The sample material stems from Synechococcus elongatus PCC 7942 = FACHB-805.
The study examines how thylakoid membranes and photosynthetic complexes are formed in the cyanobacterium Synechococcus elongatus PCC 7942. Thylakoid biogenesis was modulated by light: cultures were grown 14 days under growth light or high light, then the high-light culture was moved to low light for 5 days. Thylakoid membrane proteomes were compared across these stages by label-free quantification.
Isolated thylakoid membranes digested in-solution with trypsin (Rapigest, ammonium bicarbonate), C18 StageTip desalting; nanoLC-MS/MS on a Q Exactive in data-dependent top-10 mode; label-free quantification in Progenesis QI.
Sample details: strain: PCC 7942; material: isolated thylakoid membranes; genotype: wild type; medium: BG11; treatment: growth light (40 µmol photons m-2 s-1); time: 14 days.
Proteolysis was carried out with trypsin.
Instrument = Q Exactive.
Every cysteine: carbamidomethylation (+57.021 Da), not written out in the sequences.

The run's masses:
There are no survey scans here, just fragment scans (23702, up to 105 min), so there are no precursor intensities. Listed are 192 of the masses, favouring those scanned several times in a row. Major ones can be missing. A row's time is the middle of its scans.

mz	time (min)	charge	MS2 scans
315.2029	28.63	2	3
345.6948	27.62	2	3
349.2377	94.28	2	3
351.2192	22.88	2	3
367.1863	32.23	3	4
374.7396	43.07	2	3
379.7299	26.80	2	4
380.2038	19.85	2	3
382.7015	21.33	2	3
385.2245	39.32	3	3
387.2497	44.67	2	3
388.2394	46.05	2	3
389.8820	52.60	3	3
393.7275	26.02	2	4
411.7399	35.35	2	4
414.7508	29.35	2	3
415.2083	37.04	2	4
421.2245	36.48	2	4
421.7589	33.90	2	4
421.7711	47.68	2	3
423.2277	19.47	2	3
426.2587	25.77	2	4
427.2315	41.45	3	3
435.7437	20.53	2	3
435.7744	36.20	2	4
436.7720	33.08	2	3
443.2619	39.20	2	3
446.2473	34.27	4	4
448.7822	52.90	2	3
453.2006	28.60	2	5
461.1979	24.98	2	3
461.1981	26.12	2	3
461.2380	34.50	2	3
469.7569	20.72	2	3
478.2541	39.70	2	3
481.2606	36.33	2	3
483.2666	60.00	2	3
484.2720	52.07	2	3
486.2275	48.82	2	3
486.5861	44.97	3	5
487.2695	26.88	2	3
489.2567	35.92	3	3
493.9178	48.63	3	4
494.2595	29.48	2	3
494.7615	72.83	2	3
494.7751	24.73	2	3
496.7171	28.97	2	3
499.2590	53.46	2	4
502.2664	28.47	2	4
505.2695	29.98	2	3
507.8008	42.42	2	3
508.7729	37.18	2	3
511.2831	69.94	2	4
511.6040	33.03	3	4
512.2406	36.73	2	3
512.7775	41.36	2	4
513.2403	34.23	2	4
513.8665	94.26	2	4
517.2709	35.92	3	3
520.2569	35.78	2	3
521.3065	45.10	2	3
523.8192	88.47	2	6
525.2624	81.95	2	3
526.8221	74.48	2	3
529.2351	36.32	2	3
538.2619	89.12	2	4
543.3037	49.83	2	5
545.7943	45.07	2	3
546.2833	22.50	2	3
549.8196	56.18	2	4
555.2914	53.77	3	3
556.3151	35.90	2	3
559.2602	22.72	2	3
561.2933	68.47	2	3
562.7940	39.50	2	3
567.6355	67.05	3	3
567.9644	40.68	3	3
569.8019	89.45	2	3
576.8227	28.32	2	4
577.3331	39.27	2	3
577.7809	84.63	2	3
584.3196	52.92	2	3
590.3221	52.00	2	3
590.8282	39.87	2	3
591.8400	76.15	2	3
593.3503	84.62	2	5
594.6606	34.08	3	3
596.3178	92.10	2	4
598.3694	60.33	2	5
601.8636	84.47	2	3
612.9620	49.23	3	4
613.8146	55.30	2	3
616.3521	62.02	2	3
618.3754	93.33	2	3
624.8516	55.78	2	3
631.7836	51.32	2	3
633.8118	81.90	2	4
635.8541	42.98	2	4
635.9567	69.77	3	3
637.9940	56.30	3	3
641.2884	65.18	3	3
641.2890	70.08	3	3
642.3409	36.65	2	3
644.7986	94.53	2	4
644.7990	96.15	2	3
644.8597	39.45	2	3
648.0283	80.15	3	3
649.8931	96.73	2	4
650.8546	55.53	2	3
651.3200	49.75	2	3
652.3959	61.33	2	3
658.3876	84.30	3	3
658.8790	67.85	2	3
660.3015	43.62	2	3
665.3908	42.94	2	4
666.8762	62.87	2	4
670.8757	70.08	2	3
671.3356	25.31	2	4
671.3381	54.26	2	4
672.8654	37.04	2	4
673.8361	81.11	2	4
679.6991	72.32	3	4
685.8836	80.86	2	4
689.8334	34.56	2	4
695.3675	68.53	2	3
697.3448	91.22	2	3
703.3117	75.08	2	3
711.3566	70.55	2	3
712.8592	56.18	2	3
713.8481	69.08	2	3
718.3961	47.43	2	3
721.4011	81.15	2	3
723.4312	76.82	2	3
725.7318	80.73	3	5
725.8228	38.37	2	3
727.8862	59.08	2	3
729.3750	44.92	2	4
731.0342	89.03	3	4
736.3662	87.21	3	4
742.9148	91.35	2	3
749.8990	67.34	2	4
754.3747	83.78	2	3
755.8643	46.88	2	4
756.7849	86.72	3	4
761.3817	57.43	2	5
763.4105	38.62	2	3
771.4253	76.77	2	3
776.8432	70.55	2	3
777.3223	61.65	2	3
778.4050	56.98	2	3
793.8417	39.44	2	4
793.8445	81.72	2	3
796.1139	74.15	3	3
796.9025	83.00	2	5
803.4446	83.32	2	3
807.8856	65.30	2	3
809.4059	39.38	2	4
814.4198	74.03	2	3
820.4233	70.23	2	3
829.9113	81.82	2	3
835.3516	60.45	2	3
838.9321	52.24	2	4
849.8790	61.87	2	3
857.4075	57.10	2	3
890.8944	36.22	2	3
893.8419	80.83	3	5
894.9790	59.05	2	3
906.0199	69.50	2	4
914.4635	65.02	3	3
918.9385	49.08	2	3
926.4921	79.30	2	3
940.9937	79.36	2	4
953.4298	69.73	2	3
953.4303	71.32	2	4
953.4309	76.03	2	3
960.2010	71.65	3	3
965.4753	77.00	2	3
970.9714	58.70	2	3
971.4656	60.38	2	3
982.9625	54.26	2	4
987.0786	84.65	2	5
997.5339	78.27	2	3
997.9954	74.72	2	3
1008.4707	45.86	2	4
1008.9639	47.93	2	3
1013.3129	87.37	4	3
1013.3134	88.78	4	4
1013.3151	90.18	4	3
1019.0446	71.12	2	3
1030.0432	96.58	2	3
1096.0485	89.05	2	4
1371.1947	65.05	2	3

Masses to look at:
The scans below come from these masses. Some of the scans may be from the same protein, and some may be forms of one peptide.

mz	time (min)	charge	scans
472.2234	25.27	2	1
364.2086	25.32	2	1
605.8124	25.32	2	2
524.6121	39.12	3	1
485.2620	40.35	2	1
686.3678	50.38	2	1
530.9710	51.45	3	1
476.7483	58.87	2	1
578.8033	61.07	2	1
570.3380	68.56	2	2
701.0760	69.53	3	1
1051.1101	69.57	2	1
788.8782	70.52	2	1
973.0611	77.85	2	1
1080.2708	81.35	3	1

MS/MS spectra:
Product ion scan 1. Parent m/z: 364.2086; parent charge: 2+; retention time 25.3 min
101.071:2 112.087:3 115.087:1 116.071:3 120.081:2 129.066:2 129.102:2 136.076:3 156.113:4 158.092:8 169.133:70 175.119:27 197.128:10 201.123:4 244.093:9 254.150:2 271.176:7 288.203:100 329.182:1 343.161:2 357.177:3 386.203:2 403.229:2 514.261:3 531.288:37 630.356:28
Peak labels:
175.119 → y1
288.203 → y2
403.229 → y3
531.288 → y5
630.356 → y6
197.128 → b2
254.150 → b3
158.092 → y1-NH3
271.176 → y2-NH3
386.203 → y3-NH3
514.261 → y5-NH3
169.133 → a2
101.071 → int. GA-CO
129.066 → int. GA
244.093 → int. GAD
343.161 → int. VGAD
357.177 → int. GADL
112.087 → imm(R-NH3)
Candidate: PVGADLR
Estimated probability: 99%
From: DUF1400 domain-containing protein (Synpcc7942_0391, Q31R96)

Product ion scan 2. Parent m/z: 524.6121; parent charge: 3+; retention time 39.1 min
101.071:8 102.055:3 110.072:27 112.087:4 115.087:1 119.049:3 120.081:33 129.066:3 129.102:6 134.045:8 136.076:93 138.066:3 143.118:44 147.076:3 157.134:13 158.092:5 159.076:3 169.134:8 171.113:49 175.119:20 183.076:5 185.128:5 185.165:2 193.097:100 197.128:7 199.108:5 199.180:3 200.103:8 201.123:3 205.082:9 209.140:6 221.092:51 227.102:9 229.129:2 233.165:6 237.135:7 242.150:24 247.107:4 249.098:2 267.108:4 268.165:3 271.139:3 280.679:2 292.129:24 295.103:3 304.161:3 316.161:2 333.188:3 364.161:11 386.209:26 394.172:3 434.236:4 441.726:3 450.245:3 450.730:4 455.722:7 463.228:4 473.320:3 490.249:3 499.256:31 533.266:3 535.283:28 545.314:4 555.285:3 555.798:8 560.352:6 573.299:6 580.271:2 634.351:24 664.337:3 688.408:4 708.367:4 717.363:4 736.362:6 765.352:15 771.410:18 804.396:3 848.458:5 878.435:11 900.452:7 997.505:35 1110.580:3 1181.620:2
Peak labels:
175.119 → y1
333.188 → y3
434.236 → y4
535.283 → y5
634.351 → y6
771.410 → y7
386.209 → y7^2
900.452 → y8
450.730 → y8^2
997.505 → y9
499.256 → y9^2
1110.580 → y10
555.798 → y10^2
1181.620 → y11
221.092 → b2
292.129 → b3
158.092 → y1-NH3
229.129 → y2-NH3
316.161 → y3-NH3
441.726 → y8-H2O^2
490.249 → y9-H2O^2
193.097 → a2
143.118 → int. AV-CO
157.134 → int. AL-CO
159.076 → int. SA
171.113 → int. AV
185.128 → int. AL
199.108 → int. PE-CO
201.123 → int. VT
209.140 → int. HV-CO
227.102 → int. PE
237.135 → int. HV
242.150 → int. AVA
249.098 → int. EH-H2O
267.108 → int. EH
364.161 → int. PEH
463.228 → int. PEHV
102.055 → imm(E)
110.072 → imm(H)
112.087 → imm(R-NH3)
136.076 → imm(Y)
Candidate: GYAVALPEHVTTSAR
Estimated probability: 99%
From: DUF1400 domain-containing protein (Synpcc7942_0391, Q31R96)

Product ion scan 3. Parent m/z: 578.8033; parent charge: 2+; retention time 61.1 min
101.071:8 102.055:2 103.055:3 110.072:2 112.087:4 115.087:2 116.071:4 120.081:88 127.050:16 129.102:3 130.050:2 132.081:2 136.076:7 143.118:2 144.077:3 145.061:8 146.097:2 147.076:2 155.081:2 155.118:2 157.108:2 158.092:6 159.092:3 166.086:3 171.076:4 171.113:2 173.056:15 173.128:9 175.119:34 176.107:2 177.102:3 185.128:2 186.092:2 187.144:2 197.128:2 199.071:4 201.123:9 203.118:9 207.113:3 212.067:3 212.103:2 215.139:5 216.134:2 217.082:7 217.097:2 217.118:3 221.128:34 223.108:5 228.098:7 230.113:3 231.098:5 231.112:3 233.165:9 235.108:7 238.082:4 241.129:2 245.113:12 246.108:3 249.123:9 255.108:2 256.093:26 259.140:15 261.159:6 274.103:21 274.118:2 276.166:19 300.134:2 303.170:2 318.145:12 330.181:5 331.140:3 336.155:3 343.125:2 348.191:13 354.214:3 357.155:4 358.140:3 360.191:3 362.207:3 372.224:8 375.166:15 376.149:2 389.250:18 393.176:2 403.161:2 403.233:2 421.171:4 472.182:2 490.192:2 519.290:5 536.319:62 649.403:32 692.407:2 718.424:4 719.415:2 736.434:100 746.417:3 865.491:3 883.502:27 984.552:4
Peak labels:
175.119 → y1
276.166 → y2
389.250 → y3
536.319 → y4
649.403 → y5
736.434 → y6
883.502 → y7
984.552 → y8
173.056 → b2
274.103 → b3
421.171 → b4
157.108 → y1-H2O
158.092 → y1-NH3
259.140 → y2-NH3
372.224 → y3-NH3
519.290 → y4-NH3
718.424 → y6-H2O
719.415 → y6-NH3
865.491 → y7-H2O
256.093 → b3-H2O
403.161 → b4-H2O
490.192 → b5-H2O
145.061 → a2
246.108 → a3
393.176 → a4
173.128 → int. SI-CO
187.144 → int. LT-CO
197.128 → int. LT-H2O
199.071 → int. DT-H2O
201.123 → int. SI
207.113 → int. FS-CO
215.139 → int. LT
217.082 → int. DT
217.097 → int. FS-H2O
221.128 → int. TF-CO
231.112 → int. TF-H2O
233.165 → int. IF-CO
235.108 → int. FS
249.123 → int. TF
261.159 → int. IF
318.145 → int. TFS-H2O
330.181 → int. FSI-H2O
336.155 → int. TFS
348.191 → int. FSI
362.207 → int. FLT
112.087 → imm(R-NH3)
120.081 → imm(F)
Candidate: GDTFSIFLTR
Estimated probability: 99%
From: DUF1400 domain-containing protein (Synpcc7942_0391, Q31R96)

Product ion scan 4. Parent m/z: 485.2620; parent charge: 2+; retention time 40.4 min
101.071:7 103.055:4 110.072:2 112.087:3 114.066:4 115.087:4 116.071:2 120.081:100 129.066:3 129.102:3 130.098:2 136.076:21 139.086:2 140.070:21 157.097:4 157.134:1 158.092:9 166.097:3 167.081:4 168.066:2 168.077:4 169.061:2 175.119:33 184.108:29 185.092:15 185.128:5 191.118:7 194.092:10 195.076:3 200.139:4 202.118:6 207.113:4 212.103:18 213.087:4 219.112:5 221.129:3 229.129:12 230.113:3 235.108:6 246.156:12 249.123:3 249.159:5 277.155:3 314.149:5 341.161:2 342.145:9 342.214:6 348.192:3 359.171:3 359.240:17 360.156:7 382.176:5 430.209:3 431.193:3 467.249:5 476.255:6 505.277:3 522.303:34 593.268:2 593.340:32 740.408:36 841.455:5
Peak labels:
175.119 → y1
246.156 → y2
359.240 → y3
522.303 → y4
593.340 → y5
740.408 → y6
841.455 → y7
230.113 → b2
158.092 → y1-NH3
229.129 → y2-NH3
342.214 → y3-NH3
505.277 → y4-NH3
212.103 → b2-H2O
213.087 → b2-NH3
359.171 → b3-H2O
360.156 → b3-NH3
430.209 → b4-H2O
431.193 → b4-NH3
593.268 → b5-H2O
101.071 → a1
202.118 → a2
476.255 → prec-H2O^2
157.134 → int. LA-CO
185.128 → int. LA
191.118 → int. FA-CO
207.113 → int. AY-CO
219.112 → int. FA
221.129 → int. TF-CO
235.108 → int. AY
249.123 → int. TF
249.159 → int. YL-CO
277.155 → int. YL
348.192 → int. AYL
382.176 → int. FAY
112.087 → imm(R-NH3)
120.081 → imm(F)
136.076 → imm(Y)
Candidate: QTFAYLAR
Estimated probability: 99%
From: DUF1400 domain-containing protein (Synpcc7942_0391, Q31R96)

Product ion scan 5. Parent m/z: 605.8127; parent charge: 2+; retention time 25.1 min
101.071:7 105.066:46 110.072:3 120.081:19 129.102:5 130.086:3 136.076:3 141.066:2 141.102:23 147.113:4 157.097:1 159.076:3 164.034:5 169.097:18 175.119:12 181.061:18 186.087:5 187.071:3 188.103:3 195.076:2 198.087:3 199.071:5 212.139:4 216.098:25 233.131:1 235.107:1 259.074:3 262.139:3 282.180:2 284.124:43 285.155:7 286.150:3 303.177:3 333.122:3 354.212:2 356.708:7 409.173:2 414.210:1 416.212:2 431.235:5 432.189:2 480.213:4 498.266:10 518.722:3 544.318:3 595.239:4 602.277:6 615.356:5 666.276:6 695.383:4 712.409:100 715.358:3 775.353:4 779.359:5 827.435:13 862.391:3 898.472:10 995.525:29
Peak labels:
175.119 → y1
303.177 → y2
431.235 → y3
544.318 → y4
615.356 → y5
712.409 → y6
356.708 → y6^2
827.435 → y7
898.472 → y8
995.525 → y9
498.266 → y9^2
216.098 → b2
286.150 → y2-NH3
414.210 → y3-NH3
695.383 → y6-NH3
198.087 → b2-H2O
199.071 → b2-NH3
188.103 → a2
285.155 → a3
141.102 → int. PA-CO
159.076 → int. AD-CO
169.097 → int. PA
187.071 → int. AD
282.180 → int. PAL
284.124 → int. PAD
101.071 → imm(Q)
Candidate: SQPADPALQQR
Estimated probability: 99%
From: DUF1400 domain-containing protein (Synpcc7942_0391, Q31R96)

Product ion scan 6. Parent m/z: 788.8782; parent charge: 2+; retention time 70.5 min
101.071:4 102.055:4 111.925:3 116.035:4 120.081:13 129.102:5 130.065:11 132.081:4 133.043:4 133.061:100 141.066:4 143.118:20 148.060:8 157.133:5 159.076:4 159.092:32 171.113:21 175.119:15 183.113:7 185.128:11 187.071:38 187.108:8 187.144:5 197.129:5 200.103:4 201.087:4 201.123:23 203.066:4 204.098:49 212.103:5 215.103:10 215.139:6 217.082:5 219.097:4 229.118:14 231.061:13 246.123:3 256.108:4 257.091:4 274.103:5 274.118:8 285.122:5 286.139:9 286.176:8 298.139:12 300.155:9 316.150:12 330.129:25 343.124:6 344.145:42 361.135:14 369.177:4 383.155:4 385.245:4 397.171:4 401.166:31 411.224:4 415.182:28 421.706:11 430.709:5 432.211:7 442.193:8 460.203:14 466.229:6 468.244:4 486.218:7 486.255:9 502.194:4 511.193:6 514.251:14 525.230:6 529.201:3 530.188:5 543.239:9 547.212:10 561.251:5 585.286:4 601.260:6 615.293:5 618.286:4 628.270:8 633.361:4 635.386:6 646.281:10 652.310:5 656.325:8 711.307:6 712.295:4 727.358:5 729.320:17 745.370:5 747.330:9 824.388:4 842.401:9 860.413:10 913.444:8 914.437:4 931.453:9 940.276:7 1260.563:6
Peak labels:
133.061 → y1
204.098 → y2
432.211 → y4
274.118 → b2
547.212 → b5
646.281 → b6
747.330 → b7
860.413 → b8
931.453 → b9
1260.563 → b12
116.035 → y1-NH3
187.071 → y2-NH3
300.155 → y3-NH3
415.182 → y4-NH3
256.108 → b2-H2O
529.201 → b5-H2O
628.270 → b6-H2O
729.320 → b7-H2O
842.401 → b8-H2O
913.444 → b9-H2O
246.123 → a2
618.286 → a6
274.103 → int. GTD
286.139 → int. AVD
286.176 → int. TIA
298.139 → int. TDV-H2O
316.150 → int. TDV
330.129 → int. VDD
344.145 → int. DDL
361.135 → int. SGTD
385.245 → int. VTIA
401.166 → int. AVDD
159.092 → imm(W)
Candidate: WSGTDVTIAVDDLAN
Estimated probability: 99%
From: DUF1400 domain-containing protein (Synpcc7942_0391, Q31R96)

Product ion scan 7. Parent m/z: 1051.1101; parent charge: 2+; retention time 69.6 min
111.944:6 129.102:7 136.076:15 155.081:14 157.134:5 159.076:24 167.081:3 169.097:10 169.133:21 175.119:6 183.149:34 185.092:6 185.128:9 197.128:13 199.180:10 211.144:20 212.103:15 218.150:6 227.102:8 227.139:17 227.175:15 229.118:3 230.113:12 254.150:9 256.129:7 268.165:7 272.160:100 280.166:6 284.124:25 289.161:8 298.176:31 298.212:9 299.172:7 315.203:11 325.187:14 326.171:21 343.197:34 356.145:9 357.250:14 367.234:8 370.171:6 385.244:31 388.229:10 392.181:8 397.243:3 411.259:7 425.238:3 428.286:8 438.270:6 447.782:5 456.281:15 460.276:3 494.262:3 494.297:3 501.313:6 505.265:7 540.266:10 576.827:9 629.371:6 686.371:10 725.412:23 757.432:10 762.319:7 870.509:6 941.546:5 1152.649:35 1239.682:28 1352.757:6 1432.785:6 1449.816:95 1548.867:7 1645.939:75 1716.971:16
Peak labels:
175.119 → y1
289.161 → y2
388.229 → y3
501.313 → y4
629.371 → y5
757.432 → y6
870.509 → y7
941.546 → y8
1152.649 → y10
576.827 → y10^2
1239.682 → y11
1352.757 → y12
1449.816 → y13
725.412 → y13^2
1645.939 → y15
1716.971 → y16
159.076 → b2
272.160 → b3
385.244 → b4
456.281 → b5
1432.785 → y13-NH3
254.150 → b3-H2O
367.234 → b4-H2O
438.270 → b5-H2O
357.250 → a4
428.286 → a5
157.134 → int. AL-CO
167.081 → int. SP-H2O
169.097 → int. AP
169.133 → int. PV-CO
183.149 → int. PI-CO
185.092 → int. SP
185.128 → int. AL
197.128 → int. PV
199.180 → int. LI-CO
211.144 → int. PI
212.103 → int. PN
227.175 → int. LI
268.165 → int. APV
280.166 → int. PIS-H2O
298.176 → int. PIS
298.212 → int. ALI
299.172 → int. NAI
370.171 → int. SPNA
397.243 → int. VPIS
494.297 → int. PVPIS
Candidate: SALIAPVPISPNAIQQIVNR
Estimated probability: 99%
From: DUF1400 domain-containing protein (Synpcc7942_0391, Q31R96)

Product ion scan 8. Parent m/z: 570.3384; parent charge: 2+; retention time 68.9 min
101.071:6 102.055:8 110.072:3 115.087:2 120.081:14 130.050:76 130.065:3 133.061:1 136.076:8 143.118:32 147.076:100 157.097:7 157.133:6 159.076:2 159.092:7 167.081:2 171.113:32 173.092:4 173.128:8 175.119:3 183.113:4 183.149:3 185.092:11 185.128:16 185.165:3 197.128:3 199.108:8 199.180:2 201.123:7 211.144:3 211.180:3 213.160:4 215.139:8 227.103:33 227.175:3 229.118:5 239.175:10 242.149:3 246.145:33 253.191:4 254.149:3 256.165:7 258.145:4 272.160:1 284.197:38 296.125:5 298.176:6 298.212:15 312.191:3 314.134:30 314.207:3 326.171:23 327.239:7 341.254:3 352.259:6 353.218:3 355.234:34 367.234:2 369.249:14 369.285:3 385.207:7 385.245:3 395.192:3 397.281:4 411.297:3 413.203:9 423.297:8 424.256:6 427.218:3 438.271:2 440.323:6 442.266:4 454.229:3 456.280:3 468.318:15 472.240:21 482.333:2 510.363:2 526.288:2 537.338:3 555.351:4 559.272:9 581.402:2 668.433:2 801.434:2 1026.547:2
Peak labels:
147.076 → y1
246.145 → y2
472.240 → y4
559.272 → y5
171.113 → b2
284.197 → b3
355.234 → b4
468.318 → b5
581.402 → b6
668.433 → b7
130.050 → y1-NH3
229.118 → y2-NH3
454.229 → y4-H2O
143.118 → a2
327.239 → a4
440.323 → a5
157.097 → int. SP-CO
157.133 → int. LA-CO
167.081 → int. SP-H2O
173.128 → int. LS-CO
183.113 → int. LS-H2O
185.092 → int. SP
185.128 → int. LA
185.165 → int. VL-CO
199.108 → int. PE-CO
199.180 → int. LL-CO
201.123 → int. LS
213.160 → int. VL
227.103 → int. PE
227.175 → int. LL
296.125 → int. SPE-H2O
298.176 → int. LSP
298.212 → int. LAL
314.134 → int. SPE
314.207 → int. LLS
326.171 → int. PEV
385.245 → int. ALLS
397.281 → int. VLAL
411.297 → int. LALL
413.203 → int. SPEV
427.218 → int. LSPE
101.071 → imm(Q)
102.055 → imm(E)
Candidate: AVLALLSPEVQ
Estimated probability: 99%
From: DUF1400 domain-containing protein (Synpcc7942_0391, Q31R96)

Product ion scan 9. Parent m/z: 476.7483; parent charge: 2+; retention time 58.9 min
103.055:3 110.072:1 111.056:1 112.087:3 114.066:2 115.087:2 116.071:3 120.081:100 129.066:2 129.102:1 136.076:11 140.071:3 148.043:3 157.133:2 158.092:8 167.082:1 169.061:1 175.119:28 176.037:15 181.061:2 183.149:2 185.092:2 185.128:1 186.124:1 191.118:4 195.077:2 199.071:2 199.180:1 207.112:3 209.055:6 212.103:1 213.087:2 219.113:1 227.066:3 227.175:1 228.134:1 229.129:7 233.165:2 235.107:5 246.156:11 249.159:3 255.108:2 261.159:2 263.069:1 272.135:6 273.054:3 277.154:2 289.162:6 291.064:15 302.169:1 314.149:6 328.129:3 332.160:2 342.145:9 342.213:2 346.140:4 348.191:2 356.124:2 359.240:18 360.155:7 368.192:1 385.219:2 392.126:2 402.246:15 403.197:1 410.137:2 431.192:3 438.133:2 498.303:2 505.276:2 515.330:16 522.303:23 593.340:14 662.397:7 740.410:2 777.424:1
Relative to scan 4, this peptide measures about 17.03 Da lighter. Shared peaks include that scan's y1, y2, y3, y4, y5 and y6. Shifted by that mass: scan 4's b2 to 213.087.
Peak labels:
175.119 → y1
246.156 → y2
359.240 → y3
522.303 → y4
593.340 → y5
740.410 → y6
213.087 → b2
360.155 → b3
431.192 → b4
158.092 → y1-NH3
229.129 → y2-NH3
342.213 → y3-NH3
505.276 → y4-NH3
195.077 → b2-H2O
342.145 → b3-H2O
185.092 → a2
332.160 → a3
403.197 → a4
157.133 → int. LA-CO
185.128 → int. LA
191.118 → int. FA-CO
207.112 → int. AY-CO
219.113 → int. FA
235.107 → int. AY
249.159 → int. YL-CO
277.154 → int. YL
348.191 → int. AYL
112.087 → imm(R-NH3)
120.081 → imm(F)
136.076 → imm(Y)
Candidate: (-17.03)-QTFAYLAR
Estimated probability: 99%
From: DUF1400 domain-containing protein (Synpcc7942_0391, Q31R96)

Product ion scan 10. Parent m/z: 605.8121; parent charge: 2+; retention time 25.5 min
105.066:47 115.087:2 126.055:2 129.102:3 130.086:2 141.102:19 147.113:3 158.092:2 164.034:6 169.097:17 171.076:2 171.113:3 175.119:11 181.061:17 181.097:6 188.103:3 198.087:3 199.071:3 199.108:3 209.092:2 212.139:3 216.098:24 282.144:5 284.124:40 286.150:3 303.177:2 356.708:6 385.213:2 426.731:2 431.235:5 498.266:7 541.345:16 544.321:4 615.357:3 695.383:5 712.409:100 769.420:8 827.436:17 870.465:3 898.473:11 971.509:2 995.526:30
The same precursor as scan 5 and at about the same time. Shared peaks include scan 5's y4, y5, y6, y6^2, y7, y8, y9 and y9^2.
Peak labels:
175.119 → y1
303.177 → y2
431.235 → y3
544.321 → y4
615.357 → y5
712.409 → y6
356.708 → y6^2
827.436 → y7
898.473 → y8
995.526 → y9
498.266 → y9^2
216.098 → b2
158.092 → y1-NH3
286.150 → y2-NH3
695.383 → y6-NH3
198.087 → b2-H2O
199.071 → b2-NH3
188.103 → a2
141.102 → int. PA-CO
169.097 → int. PA
284.124 → int. PAD
Candidate: SQPADPALQQR
Estimated probability: 99%
From: DUF1400 domain-containing protein (Synpcc7942_0391, Q31R96)

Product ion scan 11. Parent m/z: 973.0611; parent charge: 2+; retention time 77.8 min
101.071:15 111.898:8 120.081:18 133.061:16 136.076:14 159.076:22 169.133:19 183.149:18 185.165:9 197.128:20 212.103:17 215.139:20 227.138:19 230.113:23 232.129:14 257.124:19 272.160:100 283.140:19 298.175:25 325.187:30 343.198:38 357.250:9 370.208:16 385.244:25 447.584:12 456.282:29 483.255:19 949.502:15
Compared with scan 7, this peptide measures about 156.10 Da lighter. Recurring here: scan 7's b2, b3, b4 and b5. Shifted by that mass: that scan's y2 to 133.061 (y1 here), y3 to 232.129 (y2 here).
Peak labels:
133.061 → y1
232.129 → y2
159.076 → b2
272.160 → b3
385.244 → b4
456.282 → b5
357.250 → a4
283.140 → int. PNA
298.175 → int. PIS
370.208 → int. IQQ
101.071 → imm(Q)
Candidate: SALIAPVPISPNAIQQIVN
Estimated probability: 90%
From: DUF1400 domain-containing protein (Synpcc7942_0391, Q31R96)

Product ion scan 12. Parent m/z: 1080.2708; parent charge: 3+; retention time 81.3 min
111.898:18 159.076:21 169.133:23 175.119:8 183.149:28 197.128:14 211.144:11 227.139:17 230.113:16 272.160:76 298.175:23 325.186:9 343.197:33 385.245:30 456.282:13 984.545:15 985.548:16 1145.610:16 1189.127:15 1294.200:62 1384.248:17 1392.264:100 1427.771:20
Relative to scan 7, the neutral mass is about 1137.58 Da heavier. The peaks in common include that scan's b2, b3, b4, b5 and y1. Shifted by that mass, divided by the ion's charge: that scan's y10^2 to 1145.610 (y20^2 here), y13^2 to 1294.200 (y23^2 here).
Peak labels:
175.119 → y1
984.545 → y8
1145.610 → y20^2
1189.127 → y21^2
1294.200 → y23^2
1392.264 → y25^2
1427.771 → y26^2
159.076 → b2
272.160 → b3
385.245 → b4
456.282 → b5
169.133 → int. PV-CO
183.149 → int. PI-CO
197.128 → int. PV
211.144 → int. PI
298.175 → int. PIS
985.548 → y8 M+1
Candidate: SALIAPVPISPNAIQQIVNRGDTFSIFLTR
Estimated probability: 90%
From: DUF1400 domain-containing protein (Synpcc7942_0391, Q31R96)

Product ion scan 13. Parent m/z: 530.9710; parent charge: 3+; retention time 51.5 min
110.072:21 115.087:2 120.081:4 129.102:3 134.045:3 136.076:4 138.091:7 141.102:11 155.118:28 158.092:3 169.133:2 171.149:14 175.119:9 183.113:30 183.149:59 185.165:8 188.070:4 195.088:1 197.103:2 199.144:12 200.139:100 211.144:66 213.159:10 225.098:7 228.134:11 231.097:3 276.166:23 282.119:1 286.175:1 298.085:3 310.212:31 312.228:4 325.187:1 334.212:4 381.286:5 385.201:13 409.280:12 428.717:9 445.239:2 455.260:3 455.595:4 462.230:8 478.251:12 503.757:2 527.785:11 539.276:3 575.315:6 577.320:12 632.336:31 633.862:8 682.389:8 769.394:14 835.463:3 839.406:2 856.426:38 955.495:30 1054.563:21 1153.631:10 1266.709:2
Peak labels:
175.119 → y1
276.166 → y2
462.230 → y4
575.315 → y5
632.336 → y6
769.394 → y7
385.201 → y7^2
856.426 → y8
428.717 → y8^2
955.495 → y9
478.251 → y9^2
1054.563 → y10
527.785 → y10^2
1153.631 → y11
577.320 → y11^2
1266.709 → y12
633.862 → y12^2
682.389 → y13^2
455.260 → y13^3
228.134 → b2
325.187 → b3
158.092 → y1-NH3
839.406 → y8-NH3
200.139 → a2
171.149 → int. VV-CO
183.149 → int. LP-CO
185.165 → int. LV-CO
195.088 → int. HG
197.103 → int. SH-CO
199.144 → int. VV
211.144 → int. LP
213.159 → int. LV
225.098 → int. SH
231.097 → int. ET
282.119 → int. SHG
286.175 → int. VVS
310.212 → int. PLV
312.228 → int. LVV
409.280 → int. PLVV
110.072 → imm(H)
455.595 → y13^3 M+1
Candidate: NLPLVVVSHGLGETR
Estimated probability: 99%
From: DUF1400 domain-containing protein (Synpcc7942_0391, Q31R96)

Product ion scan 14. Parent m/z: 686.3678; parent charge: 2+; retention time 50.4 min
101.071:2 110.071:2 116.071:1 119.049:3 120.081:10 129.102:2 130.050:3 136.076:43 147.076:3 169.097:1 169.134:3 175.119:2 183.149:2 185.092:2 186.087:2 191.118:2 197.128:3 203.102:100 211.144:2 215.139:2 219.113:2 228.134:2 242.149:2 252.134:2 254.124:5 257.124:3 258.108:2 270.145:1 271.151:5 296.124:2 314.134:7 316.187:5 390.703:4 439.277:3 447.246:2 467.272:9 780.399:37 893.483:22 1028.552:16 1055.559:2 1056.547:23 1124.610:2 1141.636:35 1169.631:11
Peak labels:
203.102 → y2
316.187 → y3
271.151 → b2
467.272 → b4
780.399 → b7
390.703 → b7^2
893.483 → b8
447.246 → b8^2
1056.547 → b9
1169.631 → b10
185.092 → y2-H2O
254.124 → b2-NH3
439.277 → a4
1028.552 → a9
1141.636 → a10
169.134 → int. PV-CO
183.149 → int. LP-CO
197.128 → int. PV
211.144 → int. LP
296.124 → int. PTD-H2O
314.134 → int. PTD
136.076 → imm(Y)
Candidate: NRPVPTDLYLPS
Estimated probability: 99%
From: DUF1400 domain-containing protein (Synpcc7942_0391, Q31R96)

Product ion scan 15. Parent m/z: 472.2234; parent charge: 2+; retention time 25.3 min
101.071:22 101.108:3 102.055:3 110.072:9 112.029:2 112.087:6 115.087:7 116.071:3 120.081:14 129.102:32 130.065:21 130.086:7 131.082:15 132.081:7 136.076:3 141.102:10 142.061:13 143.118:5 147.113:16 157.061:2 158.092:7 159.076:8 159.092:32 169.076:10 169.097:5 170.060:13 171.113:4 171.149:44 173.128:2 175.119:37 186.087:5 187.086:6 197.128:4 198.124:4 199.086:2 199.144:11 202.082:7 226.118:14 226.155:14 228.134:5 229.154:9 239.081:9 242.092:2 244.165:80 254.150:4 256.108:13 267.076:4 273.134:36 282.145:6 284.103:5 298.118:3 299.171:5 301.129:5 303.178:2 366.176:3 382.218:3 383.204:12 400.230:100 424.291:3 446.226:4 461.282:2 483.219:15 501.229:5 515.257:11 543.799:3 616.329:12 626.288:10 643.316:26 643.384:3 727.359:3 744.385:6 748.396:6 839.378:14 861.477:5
Peak labels:
175.119 → y1
303.178 → y2
400.230 → y3
515.257 → y4
643.316 → y5
301.129 → b2
158.092 → y1-NH3
382.218 → y3-H2O
383.204 → y3-NH3
626.288 → y5-NH3
284.103 → b2-NH3
273.134 → a2
101.071 → imm(Q)
112.087 → imm(R-NH3)
159.092 → imm(W)
Candidate: NWQDPQR
Estimated probability: 98%
From: DUF1400 domain-containing protein (Synpcc7942_0391, Q31R96)

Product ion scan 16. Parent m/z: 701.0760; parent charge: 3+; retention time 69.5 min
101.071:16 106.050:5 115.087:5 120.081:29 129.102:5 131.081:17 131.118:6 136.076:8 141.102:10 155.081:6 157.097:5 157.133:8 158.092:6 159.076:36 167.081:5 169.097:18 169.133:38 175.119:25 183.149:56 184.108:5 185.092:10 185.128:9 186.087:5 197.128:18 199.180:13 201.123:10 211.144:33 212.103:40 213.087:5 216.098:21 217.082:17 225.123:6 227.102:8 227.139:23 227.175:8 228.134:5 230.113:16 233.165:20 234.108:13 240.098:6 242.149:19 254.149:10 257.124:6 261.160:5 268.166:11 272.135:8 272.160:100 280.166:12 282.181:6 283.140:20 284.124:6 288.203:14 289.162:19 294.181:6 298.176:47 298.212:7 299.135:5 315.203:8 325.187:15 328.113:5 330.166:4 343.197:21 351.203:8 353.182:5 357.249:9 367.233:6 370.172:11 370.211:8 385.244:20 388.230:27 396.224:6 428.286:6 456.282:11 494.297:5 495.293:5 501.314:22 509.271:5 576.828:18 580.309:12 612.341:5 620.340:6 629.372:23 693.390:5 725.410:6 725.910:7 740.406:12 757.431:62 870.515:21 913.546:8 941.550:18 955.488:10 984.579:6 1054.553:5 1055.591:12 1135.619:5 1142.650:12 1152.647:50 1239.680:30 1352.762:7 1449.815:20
Same neutral mass as scan 7, at another charge and at about the same time. The peaks in common include scan 7's y7, y8, y10, y10^2, y11, y12, y13 and y13^2.
Peak labels:
175.119 → y1
289.162 → y2
388.230 → y3
501.314 → y4
629.372 → y5
757.431 → y6
870.515 → y7
941.550 → y8
1055.591 → y9
1152.647 → y10
576.828 → y10^2
1239.680 → y11
620.340 → y11^2
1352.762 → y12
1449.815 → y13
725.410 → y13^2
159.076 → b2
272.160 → b3
385.244 → b4
456.282 → b5
158.092 → y1-NH3
272.135 → y2-NH3
612.341 → y5-NH3
740.406 → y6-NH3
1135.619 → y10-NH3
254.149 → b3-H2O
367.233 → b4-H2O
1142.650 → b12-H2O
131.081 → a2
357.249 → a4
428.286 → a5
141.102 → int. AP-CO
157.097 → int. SP-CO
157.133 → int. AL-CO
167.081 → int. SP-H2O
169.097 → int. AP
169.133 → int. PV-CO
183.149 → int. PI-CO
184.108 → int. PN-CO
185.092 → int. SP
185.128 → int. AL
186.087 → int. NA
197.128 → int. PV
199.180 → int. LI-CO
201.123 → int. IS
211.144 → int. PI
212.103 → int. PN
227.175 → int. LI
242.149 → int. IQ
257.124 → int. QQ
268.166 → int. APV
280.166 → int. PIS-H2O
282.181 → int. IAP
283.140 → int. PNA
294.181 → int. PVP
298.176 → int. PIS
298.212 → int. ALI
299.135 → int. SPN
370.172 → int. SPNA
396.224 → int. PNAI
494.297 → int. PVPIS
509.271 → int. PISPN
580.309 → int. PISPNA
101.071 → imm(Q)
725.910 → y13^2 M+1
Candidate: SALIAPVPISPNAIQQIVNR
Estimated probability: 99%
From: DUF1400 domain-containing protein (Synpcc7942_0391, Q31R96)

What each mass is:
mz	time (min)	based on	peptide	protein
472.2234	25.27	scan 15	NWQDPQR	DUF1400 domain-containing protein (Q31R96)
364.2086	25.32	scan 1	PVGADLR	DUF1400 domain-containing protein (Q31R96)
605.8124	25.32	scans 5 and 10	SQPADPALQQR	DUF1400 domain-containing protein (Q31R96)
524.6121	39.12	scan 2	GYAVALPEHVTTSAR	DUF1400 domain-containing protein (Q31R96)
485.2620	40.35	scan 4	QTFAYLAR	DUF1400 domain-containing protein (Q31R96)
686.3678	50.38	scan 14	NRPVPTDLYLPS	DUF1400 domain-containing protein (Q31R96)
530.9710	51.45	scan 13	NLPLVVVSHGLGETR	DUF1400 domain-containing protein (Q31R96)
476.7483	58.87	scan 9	(-17.03)-QTFAYLAR	DUF1400 domain-containing protein (Q31R96)
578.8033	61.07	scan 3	GDTFSIFLTR	DUF1400 domain-containing protein (Q31R96)
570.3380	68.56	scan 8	AVLALLSPEVQ	DUF1400 domain-containing protein (Q31R96)
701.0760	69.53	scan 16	SALIAPVPISPNAIQQIVNR	DUF1400 domain-containing protein (Q31R96)
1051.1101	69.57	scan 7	SALIAPVPISPNAIQQIVNR	DUF1400 domain-containing protein (Q31R96)
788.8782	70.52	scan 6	WSGTDVTIAVDDLAN	DUF1400 domain-containing protein (Q31R96)
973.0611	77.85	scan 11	SALIAPVPISPNAIQQIVN	DUF1400 domain-containing protein (Q31R96)
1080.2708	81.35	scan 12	SALIAPVPISPNAIQQIVNRGDTFSIFLTR	DUF1400 domain-containing protein (Q31R96)

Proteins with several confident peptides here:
- Scans 1, 2, 3, 4, 5, 6, 7, 8, 9, 10, 11, 12, 13, 14, 15 and 16: 13 peptides of DUF1400 domain-containing protein (Synpcc7942_0391, Q31R96). These scans cover residues 38-52, 58-75, 80-109, 187-197, 212-230, 235-257 and 263-277 of its 526 residues.